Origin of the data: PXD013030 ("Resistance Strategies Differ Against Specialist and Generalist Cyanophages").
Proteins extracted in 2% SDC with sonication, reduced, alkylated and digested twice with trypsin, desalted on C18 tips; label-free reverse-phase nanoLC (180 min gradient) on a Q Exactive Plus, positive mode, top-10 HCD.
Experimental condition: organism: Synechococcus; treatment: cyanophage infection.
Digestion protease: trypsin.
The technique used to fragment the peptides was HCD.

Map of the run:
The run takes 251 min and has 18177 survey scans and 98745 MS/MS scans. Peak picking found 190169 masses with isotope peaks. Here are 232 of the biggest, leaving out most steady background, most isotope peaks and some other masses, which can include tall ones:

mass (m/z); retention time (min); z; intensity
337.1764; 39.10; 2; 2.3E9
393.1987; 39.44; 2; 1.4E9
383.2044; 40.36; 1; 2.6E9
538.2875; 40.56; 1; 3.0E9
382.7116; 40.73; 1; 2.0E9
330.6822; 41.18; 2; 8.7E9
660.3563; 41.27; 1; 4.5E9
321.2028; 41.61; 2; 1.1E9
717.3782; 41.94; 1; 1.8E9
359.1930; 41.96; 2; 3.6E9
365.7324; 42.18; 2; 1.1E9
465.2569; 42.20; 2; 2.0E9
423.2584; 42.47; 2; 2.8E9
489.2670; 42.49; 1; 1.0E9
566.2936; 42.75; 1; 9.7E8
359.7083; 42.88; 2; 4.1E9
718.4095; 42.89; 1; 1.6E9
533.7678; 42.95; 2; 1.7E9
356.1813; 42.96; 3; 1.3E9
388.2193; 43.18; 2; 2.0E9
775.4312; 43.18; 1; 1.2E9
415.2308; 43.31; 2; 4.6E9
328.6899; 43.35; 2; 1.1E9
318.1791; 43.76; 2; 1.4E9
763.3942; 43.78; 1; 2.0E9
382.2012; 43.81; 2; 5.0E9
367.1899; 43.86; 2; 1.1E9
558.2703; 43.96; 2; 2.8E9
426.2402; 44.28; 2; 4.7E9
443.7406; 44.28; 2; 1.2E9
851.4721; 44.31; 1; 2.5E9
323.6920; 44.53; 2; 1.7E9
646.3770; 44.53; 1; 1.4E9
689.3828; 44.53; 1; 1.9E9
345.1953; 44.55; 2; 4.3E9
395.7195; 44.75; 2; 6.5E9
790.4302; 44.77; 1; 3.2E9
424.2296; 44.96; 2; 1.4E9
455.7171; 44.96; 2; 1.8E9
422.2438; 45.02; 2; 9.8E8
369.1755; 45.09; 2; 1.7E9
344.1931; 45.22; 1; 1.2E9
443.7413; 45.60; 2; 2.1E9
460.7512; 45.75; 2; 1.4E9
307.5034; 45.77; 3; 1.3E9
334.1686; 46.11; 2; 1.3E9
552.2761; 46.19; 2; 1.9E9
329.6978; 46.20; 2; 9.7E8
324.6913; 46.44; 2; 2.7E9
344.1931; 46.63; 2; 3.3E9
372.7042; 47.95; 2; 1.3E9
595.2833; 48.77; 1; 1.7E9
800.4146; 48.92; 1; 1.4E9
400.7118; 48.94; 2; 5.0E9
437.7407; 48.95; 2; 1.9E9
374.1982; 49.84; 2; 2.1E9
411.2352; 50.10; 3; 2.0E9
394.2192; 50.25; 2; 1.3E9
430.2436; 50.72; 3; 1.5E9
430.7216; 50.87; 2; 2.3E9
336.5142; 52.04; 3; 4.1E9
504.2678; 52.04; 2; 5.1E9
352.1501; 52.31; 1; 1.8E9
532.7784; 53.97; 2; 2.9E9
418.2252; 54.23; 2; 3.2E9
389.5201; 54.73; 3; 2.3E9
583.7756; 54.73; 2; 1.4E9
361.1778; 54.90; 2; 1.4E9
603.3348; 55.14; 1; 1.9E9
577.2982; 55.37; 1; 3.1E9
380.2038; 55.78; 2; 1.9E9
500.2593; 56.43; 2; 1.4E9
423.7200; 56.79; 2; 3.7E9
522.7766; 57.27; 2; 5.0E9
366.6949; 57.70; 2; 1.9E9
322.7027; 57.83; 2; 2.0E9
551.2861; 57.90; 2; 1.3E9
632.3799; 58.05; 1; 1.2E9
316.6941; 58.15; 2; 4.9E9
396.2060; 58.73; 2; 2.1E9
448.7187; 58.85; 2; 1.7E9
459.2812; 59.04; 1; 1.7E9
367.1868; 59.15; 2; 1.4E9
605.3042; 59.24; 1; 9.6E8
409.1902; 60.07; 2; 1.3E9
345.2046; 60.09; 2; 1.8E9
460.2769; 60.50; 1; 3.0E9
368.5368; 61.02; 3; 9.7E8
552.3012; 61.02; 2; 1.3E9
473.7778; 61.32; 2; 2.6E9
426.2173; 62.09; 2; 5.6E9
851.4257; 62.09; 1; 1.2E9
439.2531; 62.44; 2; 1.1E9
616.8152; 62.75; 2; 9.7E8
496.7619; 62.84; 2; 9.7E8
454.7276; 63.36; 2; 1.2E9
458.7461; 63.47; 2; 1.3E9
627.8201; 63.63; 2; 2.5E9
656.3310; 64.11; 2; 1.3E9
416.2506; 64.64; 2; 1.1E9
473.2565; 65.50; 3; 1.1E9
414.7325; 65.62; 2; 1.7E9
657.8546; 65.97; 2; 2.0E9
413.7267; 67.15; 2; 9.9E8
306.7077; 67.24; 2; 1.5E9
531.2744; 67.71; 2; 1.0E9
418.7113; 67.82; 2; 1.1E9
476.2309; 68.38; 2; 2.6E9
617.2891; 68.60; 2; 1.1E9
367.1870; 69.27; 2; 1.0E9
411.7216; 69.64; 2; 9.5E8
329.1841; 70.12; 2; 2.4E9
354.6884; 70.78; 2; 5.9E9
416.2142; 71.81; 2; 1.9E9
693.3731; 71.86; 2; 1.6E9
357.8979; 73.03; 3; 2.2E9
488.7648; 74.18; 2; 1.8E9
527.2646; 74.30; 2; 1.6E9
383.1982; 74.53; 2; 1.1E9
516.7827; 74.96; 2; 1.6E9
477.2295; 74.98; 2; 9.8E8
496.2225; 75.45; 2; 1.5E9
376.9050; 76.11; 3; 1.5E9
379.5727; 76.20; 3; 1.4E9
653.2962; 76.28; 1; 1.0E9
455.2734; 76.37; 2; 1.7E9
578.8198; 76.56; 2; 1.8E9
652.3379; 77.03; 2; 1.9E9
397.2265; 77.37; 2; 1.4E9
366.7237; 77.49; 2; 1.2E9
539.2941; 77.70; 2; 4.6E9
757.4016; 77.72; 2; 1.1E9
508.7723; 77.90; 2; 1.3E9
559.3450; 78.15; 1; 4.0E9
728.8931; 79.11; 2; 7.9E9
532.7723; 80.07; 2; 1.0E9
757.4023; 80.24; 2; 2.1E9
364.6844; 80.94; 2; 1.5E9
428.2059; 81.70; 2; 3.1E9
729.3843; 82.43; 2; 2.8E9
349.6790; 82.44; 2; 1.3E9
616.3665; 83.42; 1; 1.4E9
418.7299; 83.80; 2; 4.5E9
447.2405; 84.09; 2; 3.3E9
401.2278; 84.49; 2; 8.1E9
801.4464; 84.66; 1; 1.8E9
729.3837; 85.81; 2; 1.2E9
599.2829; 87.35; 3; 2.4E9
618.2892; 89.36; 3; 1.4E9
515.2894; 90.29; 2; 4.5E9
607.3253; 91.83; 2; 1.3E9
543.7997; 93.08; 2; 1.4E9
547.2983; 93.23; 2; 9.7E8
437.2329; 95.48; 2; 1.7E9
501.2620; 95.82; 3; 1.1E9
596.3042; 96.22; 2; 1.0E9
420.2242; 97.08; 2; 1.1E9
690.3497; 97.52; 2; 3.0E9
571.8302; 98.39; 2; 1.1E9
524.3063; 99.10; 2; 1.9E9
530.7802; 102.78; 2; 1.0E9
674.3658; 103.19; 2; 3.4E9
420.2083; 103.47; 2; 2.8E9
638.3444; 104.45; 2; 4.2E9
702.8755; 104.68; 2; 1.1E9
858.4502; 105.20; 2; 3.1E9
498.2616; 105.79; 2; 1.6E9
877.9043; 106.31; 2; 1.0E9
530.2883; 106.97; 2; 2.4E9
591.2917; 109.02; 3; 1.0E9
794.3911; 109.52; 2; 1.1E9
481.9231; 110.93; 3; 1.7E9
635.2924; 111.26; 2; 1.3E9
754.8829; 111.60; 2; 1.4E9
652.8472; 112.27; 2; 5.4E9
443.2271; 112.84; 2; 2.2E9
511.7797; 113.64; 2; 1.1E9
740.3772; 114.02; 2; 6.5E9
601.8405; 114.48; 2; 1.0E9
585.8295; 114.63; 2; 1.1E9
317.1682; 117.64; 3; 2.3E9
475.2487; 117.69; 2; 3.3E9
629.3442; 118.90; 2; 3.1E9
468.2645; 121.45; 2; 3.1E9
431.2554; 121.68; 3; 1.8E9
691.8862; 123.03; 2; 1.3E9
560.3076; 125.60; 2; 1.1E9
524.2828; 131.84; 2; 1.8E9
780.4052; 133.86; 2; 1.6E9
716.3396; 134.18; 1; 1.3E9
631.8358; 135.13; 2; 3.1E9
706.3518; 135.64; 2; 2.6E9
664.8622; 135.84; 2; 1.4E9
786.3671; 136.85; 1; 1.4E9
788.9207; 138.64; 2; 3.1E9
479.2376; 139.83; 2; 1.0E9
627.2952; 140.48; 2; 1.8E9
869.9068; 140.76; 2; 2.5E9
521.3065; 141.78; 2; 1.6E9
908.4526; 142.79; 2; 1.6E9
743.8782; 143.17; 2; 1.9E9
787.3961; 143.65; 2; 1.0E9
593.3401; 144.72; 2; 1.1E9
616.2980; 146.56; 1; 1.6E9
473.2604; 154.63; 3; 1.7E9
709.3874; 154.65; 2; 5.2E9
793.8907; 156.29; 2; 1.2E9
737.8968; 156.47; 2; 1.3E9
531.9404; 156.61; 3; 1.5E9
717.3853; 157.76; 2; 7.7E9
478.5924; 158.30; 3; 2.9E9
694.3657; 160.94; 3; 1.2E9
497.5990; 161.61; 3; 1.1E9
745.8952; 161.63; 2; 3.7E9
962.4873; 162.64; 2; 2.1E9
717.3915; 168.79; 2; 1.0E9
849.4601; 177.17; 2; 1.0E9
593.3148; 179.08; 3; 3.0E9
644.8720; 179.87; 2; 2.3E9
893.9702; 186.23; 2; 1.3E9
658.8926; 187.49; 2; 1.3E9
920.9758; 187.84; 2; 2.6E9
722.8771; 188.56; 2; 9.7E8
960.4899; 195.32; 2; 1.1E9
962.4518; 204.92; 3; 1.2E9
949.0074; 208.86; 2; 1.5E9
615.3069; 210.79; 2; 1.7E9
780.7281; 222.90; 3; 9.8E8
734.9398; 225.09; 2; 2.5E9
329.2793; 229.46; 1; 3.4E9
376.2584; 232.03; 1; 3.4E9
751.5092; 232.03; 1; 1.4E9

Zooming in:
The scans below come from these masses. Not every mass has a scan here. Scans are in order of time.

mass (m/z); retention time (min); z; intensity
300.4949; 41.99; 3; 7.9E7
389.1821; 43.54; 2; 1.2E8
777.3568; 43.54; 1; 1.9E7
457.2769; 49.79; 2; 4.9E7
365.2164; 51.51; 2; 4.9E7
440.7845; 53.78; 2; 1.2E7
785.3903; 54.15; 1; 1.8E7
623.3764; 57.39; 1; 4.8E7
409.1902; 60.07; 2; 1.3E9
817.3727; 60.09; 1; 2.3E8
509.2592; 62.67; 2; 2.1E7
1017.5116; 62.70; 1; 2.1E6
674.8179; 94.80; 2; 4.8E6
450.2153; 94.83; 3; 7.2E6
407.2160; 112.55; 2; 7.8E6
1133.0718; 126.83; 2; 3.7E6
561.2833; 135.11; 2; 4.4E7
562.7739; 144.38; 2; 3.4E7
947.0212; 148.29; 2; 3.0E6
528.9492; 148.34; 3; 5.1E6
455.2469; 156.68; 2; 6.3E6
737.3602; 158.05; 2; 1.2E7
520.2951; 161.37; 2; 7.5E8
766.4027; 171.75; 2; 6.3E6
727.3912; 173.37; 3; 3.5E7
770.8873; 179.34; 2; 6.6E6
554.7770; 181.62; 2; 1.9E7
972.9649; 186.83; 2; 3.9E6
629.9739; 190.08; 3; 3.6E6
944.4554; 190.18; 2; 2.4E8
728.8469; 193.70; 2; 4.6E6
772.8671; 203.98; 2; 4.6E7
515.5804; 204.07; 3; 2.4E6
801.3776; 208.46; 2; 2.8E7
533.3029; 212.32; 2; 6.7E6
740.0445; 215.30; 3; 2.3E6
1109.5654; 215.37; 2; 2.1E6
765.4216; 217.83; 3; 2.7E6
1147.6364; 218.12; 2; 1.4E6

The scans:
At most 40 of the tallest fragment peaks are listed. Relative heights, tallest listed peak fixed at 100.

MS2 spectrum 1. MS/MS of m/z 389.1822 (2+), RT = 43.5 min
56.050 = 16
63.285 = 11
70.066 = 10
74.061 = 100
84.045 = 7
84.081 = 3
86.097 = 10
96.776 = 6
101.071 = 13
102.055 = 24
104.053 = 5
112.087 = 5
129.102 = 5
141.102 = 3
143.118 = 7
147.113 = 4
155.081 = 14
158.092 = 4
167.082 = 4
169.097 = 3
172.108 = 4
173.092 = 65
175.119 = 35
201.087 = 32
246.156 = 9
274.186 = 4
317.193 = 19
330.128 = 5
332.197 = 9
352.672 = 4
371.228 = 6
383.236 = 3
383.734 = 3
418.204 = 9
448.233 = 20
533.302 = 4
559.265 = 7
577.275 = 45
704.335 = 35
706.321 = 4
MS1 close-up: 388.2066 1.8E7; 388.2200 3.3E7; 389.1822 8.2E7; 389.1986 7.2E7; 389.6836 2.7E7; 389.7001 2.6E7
Likeliest peptide: AEEMAAR
Probability: 99%
Peaks accounted for: 84.045 [imm E-H2O], 102.055 [imm E], 104.053 [imm M], 112.087 [imm R-NH3], 158.092 [y(1)-NH3], 173.092 [a(2)], 175.119 [y(1)], 201.087 [b(2)], 246.156 [y(2)], 317.193 [y(3)], 330.128 [b(3)], 448.233 [y(4)], 559.265 [y(5)-H2O], 577.275 [y(5)], 706.321 [y(6)]

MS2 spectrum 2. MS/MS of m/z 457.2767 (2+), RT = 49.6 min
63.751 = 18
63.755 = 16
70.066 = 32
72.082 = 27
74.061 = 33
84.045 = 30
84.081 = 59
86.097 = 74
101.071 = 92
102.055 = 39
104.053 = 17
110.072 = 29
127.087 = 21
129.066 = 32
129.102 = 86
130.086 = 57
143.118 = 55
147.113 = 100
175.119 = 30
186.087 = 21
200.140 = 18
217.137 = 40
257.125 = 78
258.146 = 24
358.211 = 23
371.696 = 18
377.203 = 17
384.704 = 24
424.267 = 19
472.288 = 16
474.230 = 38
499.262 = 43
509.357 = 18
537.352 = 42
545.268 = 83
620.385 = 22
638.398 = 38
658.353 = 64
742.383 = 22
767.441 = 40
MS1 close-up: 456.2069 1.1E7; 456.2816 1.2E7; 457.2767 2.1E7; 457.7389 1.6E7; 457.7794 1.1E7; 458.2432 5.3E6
Likeliest peptide: [+57.0215]-RPLITEK
Probability: 35%
Peaks accounted for: 70.066 [imm P], 74.061 [imm T], 84.045 [imm E-H2O], 84.081 [imm K-NH3], 86.097 [imm L/I], 102.055 [imm E], 129.102 [y(1)-H2O], 130.086 [y(1)-NH3], 147.113 [y(1)], 258.146 [y(2)-H2O], 377.203 [y(3)], 424.267 [b(3)], 509.357 [a(4)], 537.352 [b(4)], 620.385 [b(5)-H2O], 638.398 [b(5)], 767.441 [b(6)]

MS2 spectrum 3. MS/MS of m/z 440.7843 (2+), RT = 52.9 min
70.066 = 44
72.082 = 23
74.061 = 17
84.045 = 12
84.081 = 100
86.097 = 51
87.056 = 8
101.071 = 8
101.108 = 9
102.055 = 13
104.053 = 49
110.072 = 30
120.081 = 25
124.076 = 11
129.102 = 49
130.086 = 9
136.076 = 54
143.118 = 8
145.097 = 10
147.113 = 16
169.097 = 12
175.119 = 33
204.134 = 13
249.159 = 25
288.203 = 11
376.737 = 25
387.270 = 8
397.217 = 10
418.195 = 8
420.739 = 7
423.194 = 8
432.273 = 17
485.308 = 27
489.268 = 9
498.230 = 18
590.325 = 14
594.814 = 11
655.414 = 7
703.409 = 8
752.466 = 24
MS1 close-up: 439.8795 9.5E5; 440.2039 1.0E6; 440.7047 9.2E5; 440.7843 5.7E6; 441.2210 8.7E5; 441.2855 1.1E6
Likeliest peptide: KAPRRPR
Probability: 85%
Peaks accounted for: 70.066 [imm P], 84.081 [imm K-NH3], 101.108 [a(1)], 175.119 [y(1)], 376.737 [y(6)^2], 432.273 [precursor-NH3^2], 752.466 [y(6)]

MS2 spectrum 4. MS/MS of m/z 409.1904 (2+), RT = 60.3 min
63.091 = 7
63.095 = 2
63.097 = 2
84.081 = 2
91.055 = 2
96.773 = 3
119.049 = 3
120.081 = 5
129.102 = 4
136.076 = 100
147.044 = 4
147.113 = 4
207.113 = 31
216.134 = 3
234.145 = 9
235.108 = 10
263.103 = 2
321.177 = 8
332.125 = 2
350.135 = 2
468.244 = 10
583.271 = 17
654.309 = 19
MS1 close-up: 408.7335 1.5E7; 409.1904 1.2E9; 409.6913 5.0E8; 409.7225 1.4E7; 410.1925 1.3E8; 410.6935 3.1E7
Likeliest peptide: YADFSSK
Probability: 99%
Peaks accounted for: 84.081 [imm K-NH3], 120.081 [imm F], 129.102 [y(1)-H2O], 136.076 [imm Y], 147.113 [y(1)], 207.113 [a(2)], 216.134 [y(2)-H2O], 234.145 [y(2)], 235.108 [b(2)], 263.103 [int DF], 321.177 [y(3)], 332.125 [b(3)-H2O], 350.135 [b(3)], 468.244 [y(4)], 583.271 [y(5)], 654.309 [y(6)]

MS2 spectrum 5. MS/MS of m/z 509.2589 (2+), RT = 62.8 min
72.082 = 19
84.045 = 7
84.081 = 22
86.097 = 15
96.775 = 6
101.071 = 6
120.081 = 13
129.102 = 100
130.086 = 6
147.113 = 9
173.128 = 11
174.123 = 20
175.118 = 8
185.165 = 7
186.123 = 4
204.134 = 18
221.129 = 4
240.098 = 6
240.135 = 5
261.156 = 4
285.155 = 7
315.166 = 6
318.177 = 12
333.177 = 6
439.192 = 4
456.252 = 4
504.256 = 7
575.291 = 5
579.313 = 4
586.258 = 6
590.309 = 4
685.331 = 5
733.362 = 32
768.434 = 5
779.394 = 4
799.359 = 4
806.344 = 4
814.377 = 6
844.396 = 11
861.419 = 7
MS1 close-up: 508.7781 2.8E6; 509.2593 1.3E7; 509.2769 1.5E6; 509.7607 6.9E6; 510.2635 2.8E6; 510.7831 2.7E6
Likeliest peptide: [+57.0215]-VQGTAWGGGK
Probability: 90%
Peaks accounted for: 72.082 [imm V], 84.045 [imm Q-NH3], 84.081 [imm K-NH3], 101.071 [imm Q], 129.102 [a(1)], 130.086 [y(1)-NH3], 147.113 [y(1)], 186.123 [y(2)-H2O], 204.134 [y(2)], 261.156 [y(3)], 285.155 [b(2)], 318.177 [y(4)], 504.256 [y(5)], 575.291 [y(6)], 733.362 [y(8)], 814.377 [b(8)], 844.396 [y(9)-NH3], 861.419 [y(9)]

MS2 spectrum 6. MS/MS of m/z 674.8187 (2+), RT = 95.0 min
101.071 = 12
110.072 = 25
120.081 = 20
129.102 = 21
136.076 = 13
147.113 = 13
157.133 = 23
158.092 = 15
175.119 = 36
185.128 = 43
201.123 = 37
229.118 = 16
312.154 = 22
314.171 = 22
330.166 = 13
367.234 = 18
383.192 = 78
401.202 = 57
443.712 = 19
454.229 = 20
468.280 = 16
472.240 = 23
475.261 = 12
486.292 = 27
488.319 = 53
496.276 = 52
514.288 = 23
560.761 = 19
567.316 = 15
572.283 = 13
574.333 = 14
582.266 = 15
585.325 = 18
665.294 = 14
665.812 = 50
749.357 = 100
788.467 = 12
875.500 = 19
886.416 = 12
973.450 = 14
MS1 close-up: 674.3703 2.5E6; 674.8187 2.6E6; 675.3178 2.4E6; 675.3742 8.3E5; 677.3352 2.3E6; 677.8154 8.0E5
Likeliest peptide: EVFSHPEFSNR
Probability: 99%
Peaks accounted for: 110.072 [imm H], 120.081 [imm F], 158.092 [y(1)-NH3], 175.119 [y(1)], 201.123 [a(2)], 229.118 [b(2)], 443.712 [y(7)^2], 560.761 [y(9)^2], 582.266 [b(5)-H2O], 665.812 [precursor-H2O^2], 749.357 [y(6)], 886.416 [y(7)], 973.450 [b(8)]

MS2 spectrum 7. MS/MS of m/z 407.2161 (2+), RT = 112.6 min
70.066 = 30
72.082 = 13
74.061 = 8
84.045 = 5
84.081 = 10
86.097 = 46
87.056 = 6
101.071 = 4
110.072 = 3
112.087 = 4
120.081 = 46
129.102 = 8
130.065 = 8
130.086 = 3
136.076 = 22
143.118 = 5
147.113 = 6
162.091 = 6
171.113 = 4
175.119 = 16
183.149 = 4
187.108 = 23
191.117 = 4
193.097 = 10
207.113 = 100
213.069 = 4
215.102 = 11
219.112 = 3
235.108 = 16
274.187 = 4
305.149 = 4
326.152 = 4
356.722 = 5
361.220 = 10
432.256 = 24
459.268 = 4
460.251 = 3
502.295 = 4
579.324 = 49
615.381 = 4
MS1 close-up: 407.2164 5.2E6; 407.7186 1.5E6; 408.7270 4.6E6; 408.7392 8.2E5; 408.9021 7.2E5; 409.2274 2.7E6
Likeliest peptide: SFFASVR
Probability: 99%
Peaks accounted for: 72.082 [imm V], 112.087 [imm R-NH3], 120.081 [imm F], 175.119 [y(1)], 187.108 [int SV], 191.117 [int FA-CO], 207.113 [a(2)], 219.112 [int FA], 235.108 [b(2)], 274.187 [y(2)], 361.220 [y(3)], 432.256 [y(4)], 579.324 [y(5)]

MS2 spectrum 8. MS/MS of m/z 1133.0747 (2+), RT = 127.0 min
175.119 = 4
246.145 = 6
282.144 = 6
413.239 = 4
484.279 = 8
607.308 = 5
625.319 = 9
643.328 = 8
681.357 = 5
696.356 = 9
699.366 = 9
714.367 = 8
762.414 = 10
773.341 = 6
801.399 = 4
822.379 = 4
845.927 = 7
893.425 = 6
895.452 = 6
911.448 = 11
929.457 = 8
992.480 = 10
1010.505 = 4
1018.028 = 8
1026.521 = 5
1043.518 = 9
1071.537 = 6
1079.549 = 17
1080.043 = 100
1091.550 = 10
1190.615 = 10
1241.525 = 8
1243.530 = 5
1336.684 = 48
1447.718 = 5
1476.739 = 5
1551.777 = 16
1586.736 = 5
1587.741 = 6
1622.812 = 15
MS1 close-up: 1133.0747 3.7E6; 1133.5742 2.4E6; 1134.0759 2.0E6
Likeliest peptide: TEPTTLASQPNVDTSHAAVVVQ
Probability: 90%
Peaks accounted for: 246.145 [y(2)], 413.239 [int PTTL], 484.279 [int PTTLA], 625.319 [b(6)-H2O], 643.328 [b(6)], 696.356 [b(7)-H2O], 714.367 [b(7)], 801.399 [b(8)], 929.457 [b(9)], 1010.505 [b(20)^2], 1018.028 [y(20)^2], 1336.684 [y(13)], 1447.718 [y(14)-NH3], 1551.777 [y(15)], 1622.812 [y(16)]

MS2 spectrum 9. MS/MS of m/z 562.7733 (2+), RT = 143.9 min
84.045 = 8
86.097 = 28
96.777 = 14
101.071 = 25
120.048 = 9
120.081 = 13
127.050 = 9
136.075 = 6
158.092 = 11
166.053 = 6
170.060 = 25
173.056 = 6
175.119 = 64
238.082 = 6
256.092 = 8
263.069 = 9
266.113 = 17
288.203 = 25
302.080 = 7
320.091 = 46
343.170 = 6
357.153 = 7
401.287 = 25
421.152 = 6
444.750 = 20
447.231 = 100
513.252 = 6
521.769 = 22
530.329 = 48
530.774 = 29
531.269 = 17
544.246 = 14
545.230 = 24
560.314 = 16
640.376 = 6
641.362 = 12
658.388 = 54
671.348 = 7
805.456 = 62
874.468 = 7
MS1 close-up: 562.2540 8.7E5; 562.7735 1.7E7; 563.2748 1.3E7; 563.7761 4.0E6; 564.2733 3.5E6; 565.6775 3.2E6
Likeliest peptide: GDM[+15.9949]FQELLR
Probability: 99%
Peaks accounted for: 84.045 [imm E-H2O], 86.097 [imm L/I], 101.071 [imm Q], 120.081 [imm F], 158.092 [y(1)-NH3], 173.056 [b(2)], 175.119 [y(1)], 256.092 [b(3)-CH4SO], 263.069 [int DM[+15.9949]], 288.203 [y(2)], 302.080 [b(3)-H2O], 320.091 [b(3)], 401.287 [y(3)], 530.329 [y(4)], 530.774 [precursor-CH4SO^2], 640.376 [y(5)-H2O], 641.362 [y(5)-NH3], 658.388 [y(5)], 805.456 [y(6)]

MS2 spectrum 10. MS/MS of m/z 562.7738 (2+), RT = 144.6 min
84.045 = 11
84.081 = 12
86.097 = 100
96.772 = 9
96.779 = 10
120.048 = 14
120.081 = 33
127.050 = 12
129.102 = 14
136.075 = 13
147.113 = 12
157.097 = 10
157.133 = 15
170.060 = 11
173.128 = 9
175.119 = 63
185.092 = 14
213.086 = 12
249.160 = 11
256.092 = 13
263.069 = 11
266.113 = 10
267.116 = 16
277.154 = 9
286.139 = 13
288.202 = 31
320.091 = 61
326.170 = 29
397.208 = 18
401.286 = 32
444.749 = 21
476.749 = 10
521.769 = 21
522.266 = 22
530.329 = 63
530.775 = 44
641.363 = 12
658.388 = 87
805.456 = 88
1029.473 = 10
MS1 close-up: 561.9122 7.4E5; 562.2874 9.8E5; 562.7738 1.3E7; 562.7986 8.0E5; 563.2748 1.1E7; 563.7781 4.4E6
The same precursor as scan 9. The peaks in common include scan 9's b(3), y(1), y(2), y(3), y(4), y(5) and y(6).
Likeliest peptide: GDM[+15.9949]FQELLR
Probability: 99%
Peaks accounted for: 84.045 [imm E-H2O], 86.097 [imm L/I], 120.081 [imm F], 175.119 [y(1)], 256.092 [b(3)-CH4SO], 263.069 [int DM[+15.9949]], 288.202 [y(2)], 320.091 [b(3)], 401.286 [y(3)], 444.749 [y(7)-CH4SO^2], 476.749 [y(7)^2], 530.329 [y(4)], 530.775 [precursor-CH4SO^2], 641.363 [y(5)-NH3], 658.388 [y(5)], 805.456 [y(6)]

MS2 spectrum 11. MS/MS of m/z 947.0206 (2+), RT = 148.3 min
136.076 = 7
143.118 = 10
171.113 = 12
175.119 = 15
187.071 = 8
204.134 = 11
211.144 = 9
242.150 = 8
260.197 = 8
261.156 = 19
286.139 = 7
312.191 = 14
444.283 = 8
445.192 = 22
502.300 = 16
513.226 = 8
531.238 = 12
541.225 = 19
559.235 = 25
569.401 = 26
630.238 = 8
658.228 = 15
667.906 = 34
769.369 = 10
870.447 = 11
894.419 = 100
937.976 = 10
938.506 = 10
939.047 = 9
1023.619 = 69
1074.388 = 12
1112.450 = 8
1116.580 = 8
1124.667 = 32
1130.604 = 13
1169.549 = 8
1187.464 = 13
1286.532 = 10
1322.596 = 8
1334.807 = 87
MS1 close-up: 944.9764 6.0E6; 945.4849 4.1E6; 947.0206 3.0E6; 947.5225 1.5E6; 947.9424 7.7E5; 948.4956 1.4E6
Likeliest peptide: GLDSGEPITPQTQPVLLK
Probability: 90%
Peaks accounted for: 143.118 [a(2)], 171.113 [b(2)], 187.071 [int GE], 211.144 [int PI], 260.197 [y(2)], 286.139 [b(3)], 312.191 [int PIT], 531.238 [a(6)], 541.225 [b(6)-H2O], 559.235 [b(6)], 569.401 [y(5)], 667.906 [y(12)^2], 769.369 [b(8)], 938.506 [precursor-NH3^2], 1023.619 [y(9)], 1124.667 [y(10)], 1334.807 [y(12)]

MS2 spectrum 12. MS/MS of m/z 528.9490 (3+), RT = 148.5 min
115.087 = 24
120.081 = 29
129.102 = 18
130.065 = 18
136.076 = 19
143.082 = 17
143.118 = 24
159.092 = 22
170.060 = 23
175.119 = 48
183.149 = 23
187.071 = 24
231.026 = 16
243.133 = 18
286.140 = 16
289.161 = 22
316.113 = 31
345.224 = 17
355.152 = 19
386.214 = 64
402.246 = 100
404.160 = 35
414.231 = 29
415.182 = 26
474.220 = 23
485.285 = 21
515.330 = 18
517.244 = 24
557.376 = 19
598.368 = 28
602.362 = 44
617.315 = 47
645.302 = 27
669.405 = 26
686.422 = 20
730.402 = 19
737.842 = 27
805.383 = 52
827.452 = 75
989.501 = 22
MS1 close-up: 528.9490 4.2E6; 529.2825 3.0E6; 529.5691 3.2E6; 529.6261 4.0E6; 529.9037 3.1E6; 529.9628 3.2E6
Likeliest peptide: [+57.0215]-AM[+15.9949]GALQIPIGTFHR
Probability: 75%
Peaks accounted for: 120.081 [imm F], 175.119 [y(1)], 404.160 [b(4)], 414.231 [y(7)^2], 517.244 [b(5)], 617.315 [y(5)], 645.302 [b(6)], 730.402 [y(6)], 827.452 [y(7)]

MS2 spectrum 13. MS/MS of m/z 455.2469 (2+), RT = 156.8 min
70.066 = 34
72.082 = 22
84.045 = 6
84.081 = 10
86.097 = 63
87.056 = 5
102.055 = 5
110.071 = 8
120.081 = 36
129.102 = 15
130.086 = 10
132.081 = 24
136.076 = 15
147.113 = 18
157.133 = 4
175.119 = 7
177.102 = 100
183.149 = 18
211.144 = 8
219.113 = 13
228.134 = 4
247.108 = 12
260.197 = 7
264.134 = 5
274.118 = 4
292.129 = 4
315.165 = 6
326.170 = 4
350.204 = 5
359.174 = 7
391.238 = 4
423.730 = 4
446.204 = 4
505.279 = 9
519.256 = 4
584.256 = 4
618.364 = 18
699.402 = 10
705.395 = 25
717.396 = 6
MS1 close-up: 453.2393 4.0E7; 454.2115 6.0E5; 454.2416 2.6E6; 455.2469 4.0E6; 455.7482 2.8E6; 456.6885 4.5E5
Likeliest peptide: [+57.0215]-FSLNMLK
Probability: 85%
Peaks accounted for: 84.081 [imm K-NH3], 86.097 [imm L/I], 87.056 [imm N], 120.081 [imm F], 129.102 [y(1)-H2O], 130.086 [y(1)-NH3], 147.113 [y(1)], 177.102 [a(1)], 228.134 [int LN], 260.197 [y(2)], 264.134 [a(2)], 274.118 [b(2)-H2O], 292.129 [b(2)], 315.165 [int SLN], 359.174 [int LNM], 391.238 [y(3)], 446.204 [int SLNM], 505.279 [y(4)], 519.256 [b(4)], 618.364 [y(5)], 705.395 [y(6)]

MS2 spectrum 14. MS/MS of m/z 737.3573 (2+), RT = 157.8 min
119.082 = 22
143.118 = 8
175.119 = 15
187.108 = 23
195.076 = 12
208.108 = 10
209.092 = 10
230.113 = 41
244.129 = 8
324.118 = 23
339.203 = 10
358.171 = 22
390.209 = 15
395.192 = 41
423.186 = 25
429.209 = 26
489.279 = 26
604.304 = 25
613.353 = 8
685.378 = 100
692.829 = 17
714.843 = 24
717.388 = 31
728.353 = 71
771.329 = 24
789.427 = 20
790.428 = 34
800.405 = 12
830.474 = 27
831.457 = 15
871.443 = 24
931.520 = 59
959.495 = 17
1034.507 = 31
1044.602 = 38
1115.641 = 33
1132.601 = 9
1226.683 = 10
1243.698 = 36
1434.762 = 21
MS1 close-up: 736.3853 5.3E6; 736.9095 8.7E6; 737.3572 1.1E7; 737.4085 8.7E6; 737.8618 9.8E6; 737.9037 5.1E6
Likeliest peptide: QPDVYADPWNLR
Probability: 90%
Peaks accounted for: 175.119 [y(1)], 208.108 [b(2)-H2O], 209.092 [b(2)-NH3], 324.118 [b(3)-NH3], 423.186 [b(4)-NH3], 685.378 [y(5)], 728.353 [precursor-H2O^2], 771.329 [b(7)-H2O], 800.405 [y(6)], 871.443 [y(7)], 1034.507 [y(8)]
Probable co-eluting peptide: TQQALTLLDVGTGR, 2+, precursor 736.91. Ions: 230.113 [b(2)], 358.171 [b(3)], 390.209 [y(4)], 429.209 [b(4)], 489.279 [y(5)], 604.304 [y(6)], 717.388 [y(7)], 830.474 [y(8)], 931.520 [y(9)], 1044.602 [y(10)], 1115.641 [y(11)], 1243.698 [y(12)]

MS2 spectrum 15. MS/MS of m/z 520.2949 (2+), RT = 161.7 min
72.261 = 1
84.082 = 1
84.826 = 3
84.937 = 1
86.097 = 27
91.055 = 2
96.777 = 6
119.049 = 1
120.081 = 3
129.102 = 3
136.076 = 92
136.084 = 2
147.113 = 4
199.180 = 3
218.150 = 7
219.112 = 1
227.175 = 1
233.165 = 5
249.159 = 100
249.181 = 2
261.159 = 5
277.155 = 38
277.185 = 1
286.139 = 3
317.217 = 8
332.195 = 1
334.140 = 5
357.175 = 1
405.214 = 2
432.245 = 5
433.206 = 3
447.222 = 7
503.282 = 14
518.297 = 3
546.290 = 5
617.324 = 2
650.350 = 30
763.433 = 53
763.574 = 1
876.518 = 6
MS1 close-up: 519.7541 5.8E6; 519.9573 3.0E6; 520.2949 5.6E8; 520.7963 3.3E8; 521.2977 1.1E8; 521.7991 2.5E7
Likeliest peptide: YLLFADVAK
Probability: 99%
Peaks accounted for: 84.082 [imm K-NH3], 86.097 [imm L/I], 120.081 [imm F], 129.102 [y(1)-H2O], 136.076 [imm Y], 147.113 [y(1)], 199.180 [int LL-CO], 218.150 [y(2)], 219.112 [int FA], 227.175 [int LL], 233.165 [int LF-CO], 249.159 [a(2)], 261.159 [int LF], 277.155 [b(2)], 286.139 [int ADV], 317.217 [y(3)], 332.195 [int LFA], 334.140 [int FAD], 357.175 [int ADVA], 432.245 [y(4)], 433.206 [int FADV], 447.222 [int LFAD], 503.282 [y(5)], 650.350 [y(6)], 763.433 [y(7)], 876.518 [y(8)]

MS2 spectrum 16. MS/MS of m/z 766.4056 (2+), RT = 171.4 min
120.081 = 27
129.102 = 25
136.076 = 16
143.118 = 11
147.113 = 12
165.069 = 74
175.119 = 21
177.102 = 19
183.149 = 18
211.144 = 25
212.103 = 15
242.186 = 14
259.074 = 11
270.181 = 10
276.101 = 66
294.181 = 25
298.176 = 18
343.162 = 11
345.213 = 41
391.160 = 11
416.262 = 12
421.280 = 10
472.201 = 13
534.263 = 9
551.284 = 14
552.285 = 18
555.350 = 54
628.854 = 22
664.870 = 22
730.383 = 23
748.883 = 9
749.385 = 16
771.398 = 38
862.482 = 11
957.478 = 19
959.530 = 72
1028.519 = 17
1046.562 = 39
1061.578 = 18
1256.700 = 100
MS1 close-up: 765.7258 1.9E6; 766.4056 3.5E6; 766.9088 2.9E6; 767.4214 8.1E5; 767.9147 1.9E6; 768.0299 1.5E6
Likeliest peptide: M[+15.9949]QPLSPAFIDQLR
Probability: 90%
Peaks accounted for: 120.081 [imm F], 175.119 [y(1)], 212.103 [b(2)-CH4SO], 259.074 [b(2)-NH3], 276.101 [b(2)], 298.176 [int PLS], 416.262 [y(3)], 628.854 [y(11)^2], 862.482 [y(7)], 959.530 [y(8)], 1046.562 [y(9)], 1256.700 [y(11)]

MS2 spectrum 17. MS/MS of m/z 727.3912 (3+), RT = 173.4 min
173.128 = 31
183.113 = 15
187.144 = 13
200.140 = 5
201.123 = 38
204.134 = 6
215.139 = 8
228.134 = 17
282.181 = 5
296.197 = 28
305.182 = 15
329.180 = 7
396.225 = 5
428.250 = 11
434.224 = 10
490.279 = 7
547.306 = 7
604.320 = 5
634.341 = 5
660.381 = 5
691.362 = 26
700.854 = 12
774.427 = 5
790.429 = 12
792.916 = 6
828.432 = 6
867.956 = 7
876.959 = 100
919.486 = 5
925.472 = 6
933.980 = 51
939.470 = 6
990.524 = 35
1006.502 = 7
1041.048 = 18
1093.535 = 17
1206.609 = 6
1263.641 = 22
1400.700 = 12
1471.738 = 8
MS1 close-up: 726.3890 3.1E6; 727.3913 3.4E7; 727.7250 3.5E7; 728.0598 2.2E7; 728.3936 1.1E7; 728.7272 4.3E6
Likeliest peptide: VTINPALAHGISSEVGSIETGK
Probability: 99%
Peaks accounted for: 173.128 [a(2)], 183.113 [b(2)-H2O], 187.144 [int TI-CO], 200.140 [int IN-CO], 201.123 [b(2)], 204.134 [y(2)], 215.139 [int TI], 228.134 [int IN], 282.181 [int PAL], 296.197 [b(3)-H2O], 305.182 [y(3)], 329.180 [int TIN], 396.225 [int INPA], 428.250 [b(4)], 434.224 [y(4)], 490.279 [int PALAH], 547.306 [y(5)], 634.341 [y(6)], 691.362 [y(7)], 700.854 [y(14)^2], 790.429 [y(8)], 792.916 [y(16)^2], 828.432 [y(17)^2], 867.956 [y(18)-H2O^2], 876.959 [y(18)^2], 925.472 [y(19)-NH3^2], 933.980 [y(19)^2], 990.524 [y(20)^2], 1006.502 [y(10)], 1041.048 [y(21)^2], 1093.535 [y(11)], 1263.641 [y(13)], 1400.700 [y(14)], 1471.738 [y(15)]

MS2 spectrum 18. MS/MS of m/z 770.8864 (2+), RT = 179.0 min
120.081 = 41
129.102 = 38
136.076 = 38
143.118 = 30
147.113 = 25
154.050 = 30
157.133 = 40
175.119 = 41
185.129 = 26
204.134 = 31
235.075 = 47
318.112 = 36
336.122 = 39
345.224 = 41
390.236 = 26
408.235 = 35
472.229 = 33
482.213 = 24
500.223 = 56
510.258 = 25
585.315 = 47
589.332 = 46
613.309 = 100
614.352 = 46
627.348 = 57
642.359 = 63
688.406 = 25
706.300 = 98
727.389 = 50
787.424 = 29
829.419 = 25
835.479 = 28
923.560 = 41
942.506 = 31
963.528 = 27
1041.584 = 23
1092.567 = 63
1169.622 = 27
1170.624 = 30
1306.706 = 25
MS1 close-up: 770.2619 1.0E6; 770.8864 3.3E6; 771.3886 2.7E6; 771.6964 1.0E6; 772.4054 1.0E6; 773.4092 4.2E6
Likeliest peptide: SM[+15.9949]TIEQFVAQSVGK
Probability: 99%
Peaks accounted for: 120.081 [imm F], 129.102 [y(1)-H2O], 147.113 [y(1)], 204.134 [y(2)], 235.075 [b(2)], 318.112 [b(3)-H2O], 336.122 [b(3)], 390.236 [y(4)], 589.332 [y(6)], 688.406 [y(7)], 706.300 [b(6)], 835.479 [y(8)], 963.528 [y(9)], 1092.567 [y(10)], 1306.706 [y(12)]

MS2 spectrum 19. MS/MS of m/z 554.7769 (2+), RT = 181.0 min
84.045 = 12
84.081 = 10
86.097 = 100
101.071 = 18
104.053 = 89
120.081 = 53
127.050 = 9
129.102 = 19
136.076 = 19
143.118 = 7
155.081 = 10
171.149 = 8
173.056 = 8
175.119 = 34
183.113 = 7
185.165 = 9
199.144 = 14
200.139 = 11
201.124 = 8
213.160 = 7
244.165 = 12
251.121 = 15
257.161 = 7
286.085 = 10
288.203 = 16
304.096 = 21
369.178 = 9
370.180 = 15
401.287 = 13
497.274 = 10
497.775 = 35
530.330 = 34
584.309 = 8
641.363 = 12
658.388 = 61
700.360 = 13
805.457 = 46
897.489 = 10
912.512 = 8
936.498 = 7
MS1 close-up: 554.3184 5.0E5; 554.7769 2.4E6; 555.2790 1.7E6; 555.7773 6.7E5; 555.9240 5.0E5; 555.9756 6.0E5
Compared with scan 9, the neutral mass is about 15.99 Da lighter. The peaks in common include that scan's b(2), y(1), y(2), y(3), y(4), y(5) and y(6). Moved by the same mass: that scan's b(3) to 304.096.
Likeliest peptide: GDMFQELLR
Probability: 99%
Peaks accounted for: 84.045 [imm E-H2O], 86.097 [imm L/I], 101.071 [imm Q], 104.053 [imm M], 120.081 [imm F], 173.056 [b(2)], 175.119 [y(1)], 286.085 [b(3)-H2O], 288.203 [y(2)], 304.096 [b(3)], 401.287 [y(3)], 530.330 [y(4)], 641.363 [y(5)-NH3], 658.388 [y(5)], 805.457 [y(6)], 936.498 [y(7)]

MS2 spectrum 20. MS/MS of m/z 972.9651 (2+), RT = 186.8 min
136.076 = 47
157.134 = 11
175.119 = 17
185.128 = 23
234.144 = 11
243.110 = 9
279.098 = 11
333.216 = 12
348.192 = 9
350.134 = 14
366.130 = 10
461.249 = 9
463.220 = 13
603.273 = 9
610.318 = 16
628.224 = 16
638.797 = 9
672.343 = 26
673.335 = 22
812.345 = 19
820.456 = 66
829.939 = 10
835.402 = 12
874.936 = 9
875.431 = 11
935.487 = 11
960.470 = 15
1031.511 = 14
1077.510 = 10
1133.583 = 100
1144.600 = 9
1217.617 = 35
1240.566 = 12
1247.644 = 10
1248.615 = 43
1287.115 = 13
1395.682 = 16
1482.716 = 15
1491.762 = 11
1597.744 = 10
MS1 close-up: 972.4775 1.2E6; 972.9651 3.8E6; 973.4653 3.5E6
Likeliest peptide: not identified

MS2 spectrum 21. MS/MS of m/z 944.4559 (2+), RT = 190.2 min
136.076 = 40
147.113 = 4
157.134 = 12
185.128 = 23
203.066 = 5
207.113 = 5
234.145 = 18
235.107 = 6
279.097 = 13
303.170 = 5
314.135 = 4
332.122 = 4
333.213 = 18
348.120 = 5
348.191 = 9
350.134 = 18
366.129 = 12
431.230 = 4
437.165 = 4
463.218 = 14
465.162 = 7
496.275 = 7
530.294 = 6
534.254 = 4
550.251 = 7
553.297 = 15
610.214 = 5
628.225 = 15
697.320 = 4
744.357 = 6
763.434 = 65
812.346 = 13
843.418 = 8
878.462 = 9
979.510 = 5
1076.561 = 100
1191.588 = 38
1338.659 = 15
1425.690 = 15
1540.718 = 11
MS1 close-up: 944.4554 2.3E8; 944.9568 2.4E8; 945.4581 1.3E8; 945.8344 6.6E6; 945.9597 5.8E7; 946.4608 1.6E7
Likeliest peptide: LAYDSFDPTDPLGYVSK
Probability: 99%
Peaks accounted for: 136.076 [imm Y], 147.113 [y(1)], 157.134 [a(2)], 185.128 [b(2)], 203.066 [int DS], 207.113 [int AY-CO], 234.145 [y(2)], 235.107 [int AY], 279.097 [int YD], 314.135 [int DPT], 333.213 [y(3)], 348.120 [int YDS-H2O], 348.191 [b(3)], 350.134 [int AYD], 366.129 [int YDS], 431.230 [int PLGY], 437.165 [int AYDS], 463.218 [b(4)], 465.162 [int DSFD], 496.275 [y(4)], 530.294 [int PLGYV], 550.251 [b(5)], 553.297 [y(5)], 697.320 [b(6)], 763.434 [y(7)], 812.346 [b(7)], 878.462 [y(8)], 979.510 [y(9)], 1076.561 [y(10)], 1191.588 [y(11)], 1338.659 [y(12)], 1425.690 [y(13)], 1540.718 [y(14)]

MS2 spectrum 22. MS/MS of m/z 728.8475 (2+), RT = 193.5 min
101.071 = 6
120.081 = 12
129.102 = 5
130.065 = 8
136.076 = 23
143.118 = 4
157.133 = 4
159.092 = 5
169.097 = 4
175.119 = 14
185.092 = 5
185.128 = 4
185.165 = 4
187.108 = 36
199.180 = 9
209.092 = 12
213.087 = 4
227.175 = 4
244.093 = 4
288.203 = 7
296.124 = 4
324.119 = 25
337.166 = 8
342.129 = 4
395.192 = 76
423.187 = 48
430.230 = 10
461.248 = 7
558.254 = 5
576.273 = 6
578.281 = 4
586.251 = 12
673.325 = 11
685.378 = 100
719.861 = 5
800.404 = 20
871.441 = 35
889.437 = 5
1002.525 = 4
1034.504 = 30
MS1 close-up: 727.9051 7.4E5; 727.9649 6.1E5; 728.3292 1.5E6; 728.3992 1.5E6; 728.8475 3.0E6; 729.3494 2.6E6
Relative to scan 14, the neutral mass is about 17.02 Da lighter. The peaks in common include scan 14's y(1), y(5), y(6), y(7) and y(8).
Likeliest peptide: [-17.0265]-QPDVYADPWNLR
Probability: 99%
Peaks accounted for: 101.071 [imm Q], 136.076 [imm Y], 159.092 [imm W], 175.119 [y(1)], 185.092 [int PD-CO], 209.092 [b(2)], 213.087 [int PD], 288.203 [y(2)], 296.124 [a(3)], 324.119 [b(3)], 395.192 [a(4)], 423.187 [b(4)], 558.254 [a(5)], 586.251 [b(5)], 673.325 [y(11)^2], 685.378 [y(5)], 800.404 [y(6)], 871.441 [y(7)], 1034.504 [y(8)]

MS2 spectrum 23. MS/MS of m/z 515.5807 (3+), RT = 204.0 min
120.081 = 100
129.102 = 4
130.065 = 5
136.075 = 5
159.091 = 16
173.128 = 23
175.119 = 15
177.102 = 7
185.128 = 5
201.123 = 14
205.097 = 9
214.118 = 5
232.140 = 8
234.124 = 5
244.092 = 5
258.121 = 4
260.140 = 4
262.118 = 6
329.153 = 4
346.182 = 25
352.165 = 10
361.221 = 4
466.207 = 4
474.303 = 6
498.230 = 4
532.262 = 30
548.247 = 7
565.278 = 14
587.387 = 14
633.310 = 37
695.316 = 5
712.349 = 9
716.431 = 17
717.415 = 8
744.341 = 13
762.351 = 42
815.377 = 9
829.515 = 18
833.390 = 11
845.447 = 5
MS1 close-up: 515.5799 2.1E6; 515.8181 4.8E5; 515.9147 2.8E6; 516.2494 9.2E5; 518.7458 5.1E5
Likeliest peptide: FGFVNFAETWNGR
Probability: 99%
Peaks accounted for: 120.081 [imm F], 159.091 [imm W], 175.119 [y(1)], 177.102 [a(2)], 205.097 [b(2)], 214.118 [int VN], 232.140 [y(2)], 234.124 [int NF-CO], 258.121 [y(4)-NH3^2], 262.118 [int NF], 329.153 [y(3)-NH3], 346.182 [y(3)], 352.165 [b(3)], 532.262 [y(4)], 548.247 [b(5)-NH3], 565.278 [b(5)], 633.310 [y(5)], 695.316 [b(6)-NH3], 712.349 [b(6)], 744.341 [y(6)-H2O], 762.351 [y(6)], 815.377 [y(7)-H2O], 833.390 [y(7)]

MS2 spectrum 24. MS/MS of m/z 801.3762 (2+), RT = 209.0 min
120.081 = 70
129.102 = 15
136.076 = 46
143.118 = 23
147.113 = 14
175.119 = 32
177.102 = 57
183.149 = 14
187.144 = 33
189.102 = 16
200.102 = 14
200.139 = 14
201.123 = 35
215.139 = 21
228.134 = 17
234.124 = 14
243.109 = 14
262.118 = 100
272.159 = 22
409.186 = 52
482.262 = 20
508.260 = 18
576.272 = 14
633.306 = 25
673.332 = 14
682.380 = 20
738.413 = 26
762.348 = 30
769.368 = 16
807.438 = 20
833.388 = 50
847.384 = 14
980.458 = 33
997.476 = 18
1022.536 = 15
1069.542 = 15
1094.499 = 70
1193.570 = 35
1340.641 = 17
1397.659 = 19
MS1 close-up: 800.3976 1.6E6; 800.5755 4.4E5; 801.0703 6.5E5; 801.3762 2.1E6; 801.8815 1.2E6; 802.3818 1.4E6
Relative to scan 23, this peptide measures about 57.02 Da heavier. The peaks in common include that scan's y(1), y(5), y(6) and y(7). Shifted by that mass: that scan's b(2) to 262.118, b(3) to 409.186, b(6) to 769.368.
Likeliest peptide: [+57.0215]-FGFVNFAETWNGR
Probability: 85%
Peaks accounted for: 120.081 [imm F], 175.119 [y(1)], 177.102 [a(1)], 234.124 [a(2)], 262.118 [b(2)], 409.186 [b(3)], 508.260 [b(4)], 633.306 [y(5)], 762.348 [y(6)], 769.368 [b(6)], 833.388 [y(7)], 980.458 [y(8)], 1094.499 [y(9)], 1193.570 [y(10)], 1340.641 [y(11)], 1397.659 [y(12)]

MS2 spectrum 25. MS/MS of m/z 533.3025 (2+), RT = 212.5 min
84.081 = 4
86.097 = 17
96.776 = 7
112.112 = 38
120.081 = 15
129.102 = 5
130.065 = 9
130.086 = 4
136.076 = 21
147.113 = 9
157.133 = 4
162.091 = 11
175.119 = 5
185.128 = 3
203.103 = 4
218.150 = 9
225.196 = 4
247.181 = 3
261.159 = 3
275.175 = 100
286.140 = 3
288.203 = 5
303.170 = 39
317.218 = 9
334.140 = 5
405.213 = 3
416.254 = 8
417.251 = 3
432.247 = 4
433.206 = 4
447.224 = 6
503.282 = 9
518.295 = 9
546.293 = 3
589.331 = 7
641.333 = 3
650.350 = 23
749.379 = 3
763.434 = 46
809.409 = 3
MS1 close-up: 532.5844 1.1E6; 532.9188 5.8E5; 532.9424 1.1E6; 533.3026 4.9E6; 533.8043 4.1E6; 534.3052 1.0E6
Relative to scan 15, this peptide measures about 26.02 Da heavier. Recurring here: that scan's y(1), y(2), y(3), y(4), y(5), y(6) and y(7). Moved by the same mass: that scan's b(2) to 303.170.
Likeliest peptide: [+26.0157]-YLLFADVAK
Probability: 75%
Peaks accounted for: 84.081 [imm K-NH3], 86.097 [imm L/I], 120.081 [imm F], 129.102 [y(1)-H2O], 130.086 [y(1)-NH3], 136.076 [imm Y], 147.113 [y(1)], 162.091 [a(1)], 218.150 [y(2)], 261.159 [int LF], 275.175 [a(2)], 286.140 [int ADV], 303.170 [b(2)], 317.218 [y(3)], 334.140 [int FAD], 416.254 [b(3)], 432.247 [y(4)], 433.206 [int FADV], 447.224 [int LFAD], 503.282 [y(5)], 650.350 [y(6)], 749.379 [b(6)], 763.434 [y(7)]

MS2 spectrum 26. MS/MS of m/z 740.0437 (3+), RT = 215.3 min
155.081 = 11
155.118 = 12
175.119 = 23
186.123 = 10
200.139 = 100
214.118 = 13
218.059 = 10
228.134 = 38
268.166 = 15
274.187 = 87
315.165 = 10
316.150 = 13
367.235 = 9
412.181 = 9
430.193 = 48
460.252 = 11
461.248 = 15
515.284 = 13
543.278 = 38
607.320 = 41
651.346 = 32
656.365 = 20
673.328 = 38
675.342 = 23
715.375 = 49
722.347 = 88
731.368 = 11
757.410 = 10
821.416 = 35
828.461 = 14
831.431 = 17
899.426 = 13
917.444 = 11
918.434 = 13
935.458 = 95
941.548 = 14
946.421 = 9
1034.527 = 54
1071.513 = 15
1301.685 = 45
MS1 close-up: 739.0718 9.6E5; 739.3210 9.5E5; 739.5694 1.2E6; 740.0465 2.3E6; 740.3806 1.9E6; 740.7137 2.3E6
Likeliest peptide: [+57.0215]-GISDIITC[+57.0215]PGLVNVDFADVR
Probability: 70%
Peaks accounted for: 155.081 [int PG], 175.119 [y(1)], 186.123 [int VN-CO], 200.139 [a(2)], 214.118 [int VN], 228.134 [b(2)], 268.166 [int PGL], 274.187 [y(2)], 315.165 [b(3)], 316.150 [int ISD], 367.235 [int PGLV], 412.181 [b(4)-H2O], 430.193 [b(4)], 460.252 [y(4)], 515.284 [a(5)], 543.278 [b(5)], 607.320 [y(5)], 651.346 [y(12)^2], 656.365 [b(6)], 722.347 [y(6)], 731.368 [y(13)^2], 757.410 [b(7)], 821.416 [y(7)], 899.426 [b(8)-H2O], 917.444 [b(8)], 918.434 [y(8)-NH3], 935.458 [y(8)], 1034.527 [y(9)], 1071.513 [b(10)], 1301.685 [y(12)]

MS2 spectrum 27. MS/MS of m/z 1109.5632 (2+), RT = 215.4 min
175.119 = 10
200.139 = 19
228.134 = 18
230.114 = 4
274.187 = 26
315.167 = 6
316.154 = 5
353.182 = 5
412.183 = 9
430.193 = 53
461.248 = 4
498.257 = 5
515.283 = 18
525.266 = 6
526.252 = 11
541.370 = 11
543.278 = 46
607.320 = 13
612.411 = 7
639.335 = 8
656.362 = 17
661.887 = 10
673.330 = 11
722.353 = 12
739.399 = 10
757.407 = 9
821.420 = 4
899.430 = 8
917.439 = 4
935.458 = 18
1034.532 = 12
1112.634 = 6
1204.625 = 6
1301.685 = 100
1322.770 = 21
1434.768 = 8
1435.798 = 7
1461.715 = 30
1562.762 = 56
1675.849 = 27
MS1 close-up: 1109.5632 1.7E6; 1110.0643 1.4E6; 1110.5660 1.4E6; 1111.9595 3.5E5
Likeliest peptide: [+57.0215]-GISDIITC[+57.0215]PGLVNVDFADVR
Probability: 60%
Peaks accounted for: 175.119 [y(1)], 200.139 [a(2)], 228.134 [b(2)], 274.187 [y(2)], 315.167 [b(3)], 412.183 [b(4)-H2O], 430.193 [b(4)], 515.283 [a(5)], 525.266 [b(5)-H2O], 543.278 [b(5)], 607.320 [y(5)], 656.362 [b(6)], 722.353 [y(6)], 739.399 [b(7)-H2O], 757.407 [b(7)], 821.420 [y(7)], 899.430 [b(8)-H2O], 917.439 [b(8)], 935.458 [y(8)], 1034.532 [y(9)], 1204.625 [y(11)], 1301.685 [y(12)], 1461.715 [y(13)], 1562.762 [y(14)], 1675.849 [y(15)]

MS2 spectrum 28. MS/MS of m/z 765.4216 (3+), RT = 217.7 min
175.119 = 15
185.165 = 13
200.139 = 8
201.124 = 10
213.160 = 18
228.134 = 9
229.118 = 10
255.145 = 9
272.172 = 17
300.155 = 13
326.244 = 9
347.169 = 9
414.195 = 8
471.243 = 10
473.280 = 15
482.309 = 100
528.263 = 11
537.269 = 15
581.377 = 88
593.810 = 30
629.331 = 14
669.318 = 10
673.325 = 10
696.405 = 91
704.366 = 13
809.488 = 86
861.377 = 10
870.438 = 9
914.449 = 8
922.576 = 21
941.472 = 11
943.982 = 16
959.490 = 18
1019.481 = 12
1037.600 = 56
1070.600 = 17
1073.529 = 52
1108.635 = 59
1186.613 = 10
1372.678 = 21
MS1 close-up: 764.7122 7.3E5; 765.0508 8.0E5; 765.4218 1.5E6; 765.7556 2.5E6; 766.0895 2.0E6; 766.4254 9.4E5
Likeliest peptide: IVLM[+15.9949]SSGPSANIADIIDVPLPR
Probability: 99%
Peaks accounted for: 175.119 [y(1)], 185.165 [a(2)], 200.139 [int NI-CO], 201.124 [int DI-CO], 213.160 [b(2)], 228.134 [int NI], 229.118 [int DI], 255.145 [y(2)-NH3], 272.172 [y(2)], 300.155 [int IAD], 326.244 [b(3)], 414.195 [int NIAD], 473.280 [b(4)], 482.309 [y(4)], 581.377 [y(5)], 629.331 [b(6)-H2O], 696.405 [y(6)], 704.366 [b(7)], 809.488 [y(7)], 870.438 [b(9)-H2O], 922.576 [y(8)], 941.472 [b(10)-H2O], 959.490 [b(10)], 1037.600 [y(9)], 1073.529 [b(11)], 1108.635 [y(10)], 1186.613 [b(12)], 1372.678 [b(14)]

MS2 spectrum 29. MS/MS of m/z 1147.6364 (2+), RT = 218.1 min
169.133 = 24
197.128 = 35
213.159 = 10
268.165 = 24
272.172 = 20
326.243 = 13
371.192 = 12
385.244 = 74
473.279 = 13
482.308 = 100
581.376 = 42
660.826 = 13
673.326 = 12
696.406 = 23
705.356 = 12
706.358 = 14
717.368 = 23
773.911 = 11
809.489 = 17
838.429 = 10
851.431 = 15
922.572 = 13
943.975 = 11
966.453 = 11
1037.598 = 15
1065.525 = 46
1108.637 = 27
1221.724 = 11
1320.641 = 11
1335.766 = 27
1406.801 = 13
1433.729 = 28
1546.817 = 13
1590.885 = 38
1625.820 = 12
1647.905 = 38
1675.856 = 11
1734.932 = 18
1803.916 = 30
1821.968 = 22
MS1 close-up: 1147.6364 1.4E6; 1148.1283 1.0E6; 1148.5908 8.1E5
Same neutral mass as scan 28, at another charge and at about the same time. Shared peaks include that scan's y(2), y(4), y(5), y(6), y(7), y(8), y(9) and y(10).
Likeliest peptide: IVLM[+15.9949]SSGPSANIADIIDVPLPR
Probability: 90%
Peaks accounted for: 169.133 [int VP-CO], 197.128 [int VP], 213.159 [b(2)], 272.172 [y(2)], 326.243 [b(3)], 473.279 [b(4)], 482.308 [y(4)], 581.376 [y(5)], 696.406 [y(6)], 809.489 [y(7)], 922.572 [y(8)], 1037.598 [y(9)], 1108.637 [y(10)], 1221.724 [y(11)], 1335.766 [y(12)], 1406.801 [y(13)], 1590.885 [y(15)], 1647.905 [y(16)], 1734.932 [y(17)], 1821.968 [y(18)]

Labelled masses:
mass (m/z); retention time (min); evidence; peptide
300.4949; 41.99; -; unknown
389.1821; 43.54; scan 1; AEEMAAR
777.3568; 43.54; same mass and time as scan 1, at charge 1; AEEMAAR
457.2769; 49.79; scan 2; [+57.0215]-RPLITEK (only a guess)
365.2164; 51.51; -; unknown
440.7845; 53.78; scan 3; KAPRRPR
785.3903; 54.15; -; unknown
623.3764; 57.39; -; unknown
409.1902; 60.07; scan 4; YADFSSK
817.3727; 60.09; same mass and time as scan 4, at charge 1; YADFSSK
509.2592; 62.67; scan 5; [+57.0215]-VQGTAWGGGK
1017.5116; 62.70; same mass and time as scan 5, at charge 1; [+57.0215]-VQGTAWGGGK
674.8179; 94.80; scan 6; EVFSHPEFSNR
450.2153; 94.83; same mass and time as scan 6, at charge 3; EVFSHPEFSNR
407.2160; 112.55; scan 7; SFFASVR
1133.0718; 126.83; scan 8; TEPTTLASQPNVDTSHAAVVVQ
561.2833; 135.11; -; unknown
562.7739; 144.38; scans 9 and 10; GDM[+15.9949]FQELLR
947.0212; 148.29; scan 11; GLDSGEPITPQTQPVLLK
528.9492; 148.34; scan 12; [+57.0215]-AM[+15.9949]GALQIPIGTFHR (uncertain)
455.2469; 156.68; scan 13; [+57.0215]-FSLNMLK
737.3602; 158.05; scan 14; QPDVYADPWNLR
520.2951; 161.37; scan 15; YLLFADVAK
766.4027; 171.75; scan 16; M[+15.9949]QPLSPAFIDQLR
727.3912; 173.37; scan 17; VTINPALAHGISSEVGSIETGK
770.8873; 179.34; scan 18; SM[+15.9949]TIEQFVAQSVGK
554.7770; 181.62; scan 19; GDMFQELLR
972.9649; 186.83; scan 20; unknown
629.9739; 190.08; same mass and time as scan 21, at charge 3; LAYDSFDPTDPLGYVSK
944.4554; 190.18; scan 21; LAYDSFDPTDPLGYVSK
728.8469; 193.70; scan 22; [-17.0265]-QPDVYADPWNLR
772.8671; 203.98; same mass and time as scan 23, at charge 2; FGFVNFAETWNGR
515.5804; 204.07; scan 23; FGFVNFAETWNGR
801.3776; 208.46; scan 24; [+57.0215]-FGFVNFAETWNGR
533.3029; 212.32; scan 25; [+26.0157]-YLLFADVAK (uncertain)
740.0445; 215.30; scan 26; [+57.0215]-GISDIITC[+57.0215]PGLVNVDFADVR (uncertain)
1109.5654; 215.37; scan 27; [+57.0215]-GISDIITC[+57.0215]PGLVNVDFADVR (uncertain)
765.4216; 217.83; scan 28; IVLM[+15.9949]SSGPSANIADIIDVPLPR
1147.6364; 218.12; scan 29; IVLM[+15.9949]SSGPSANIADIIDVPLPR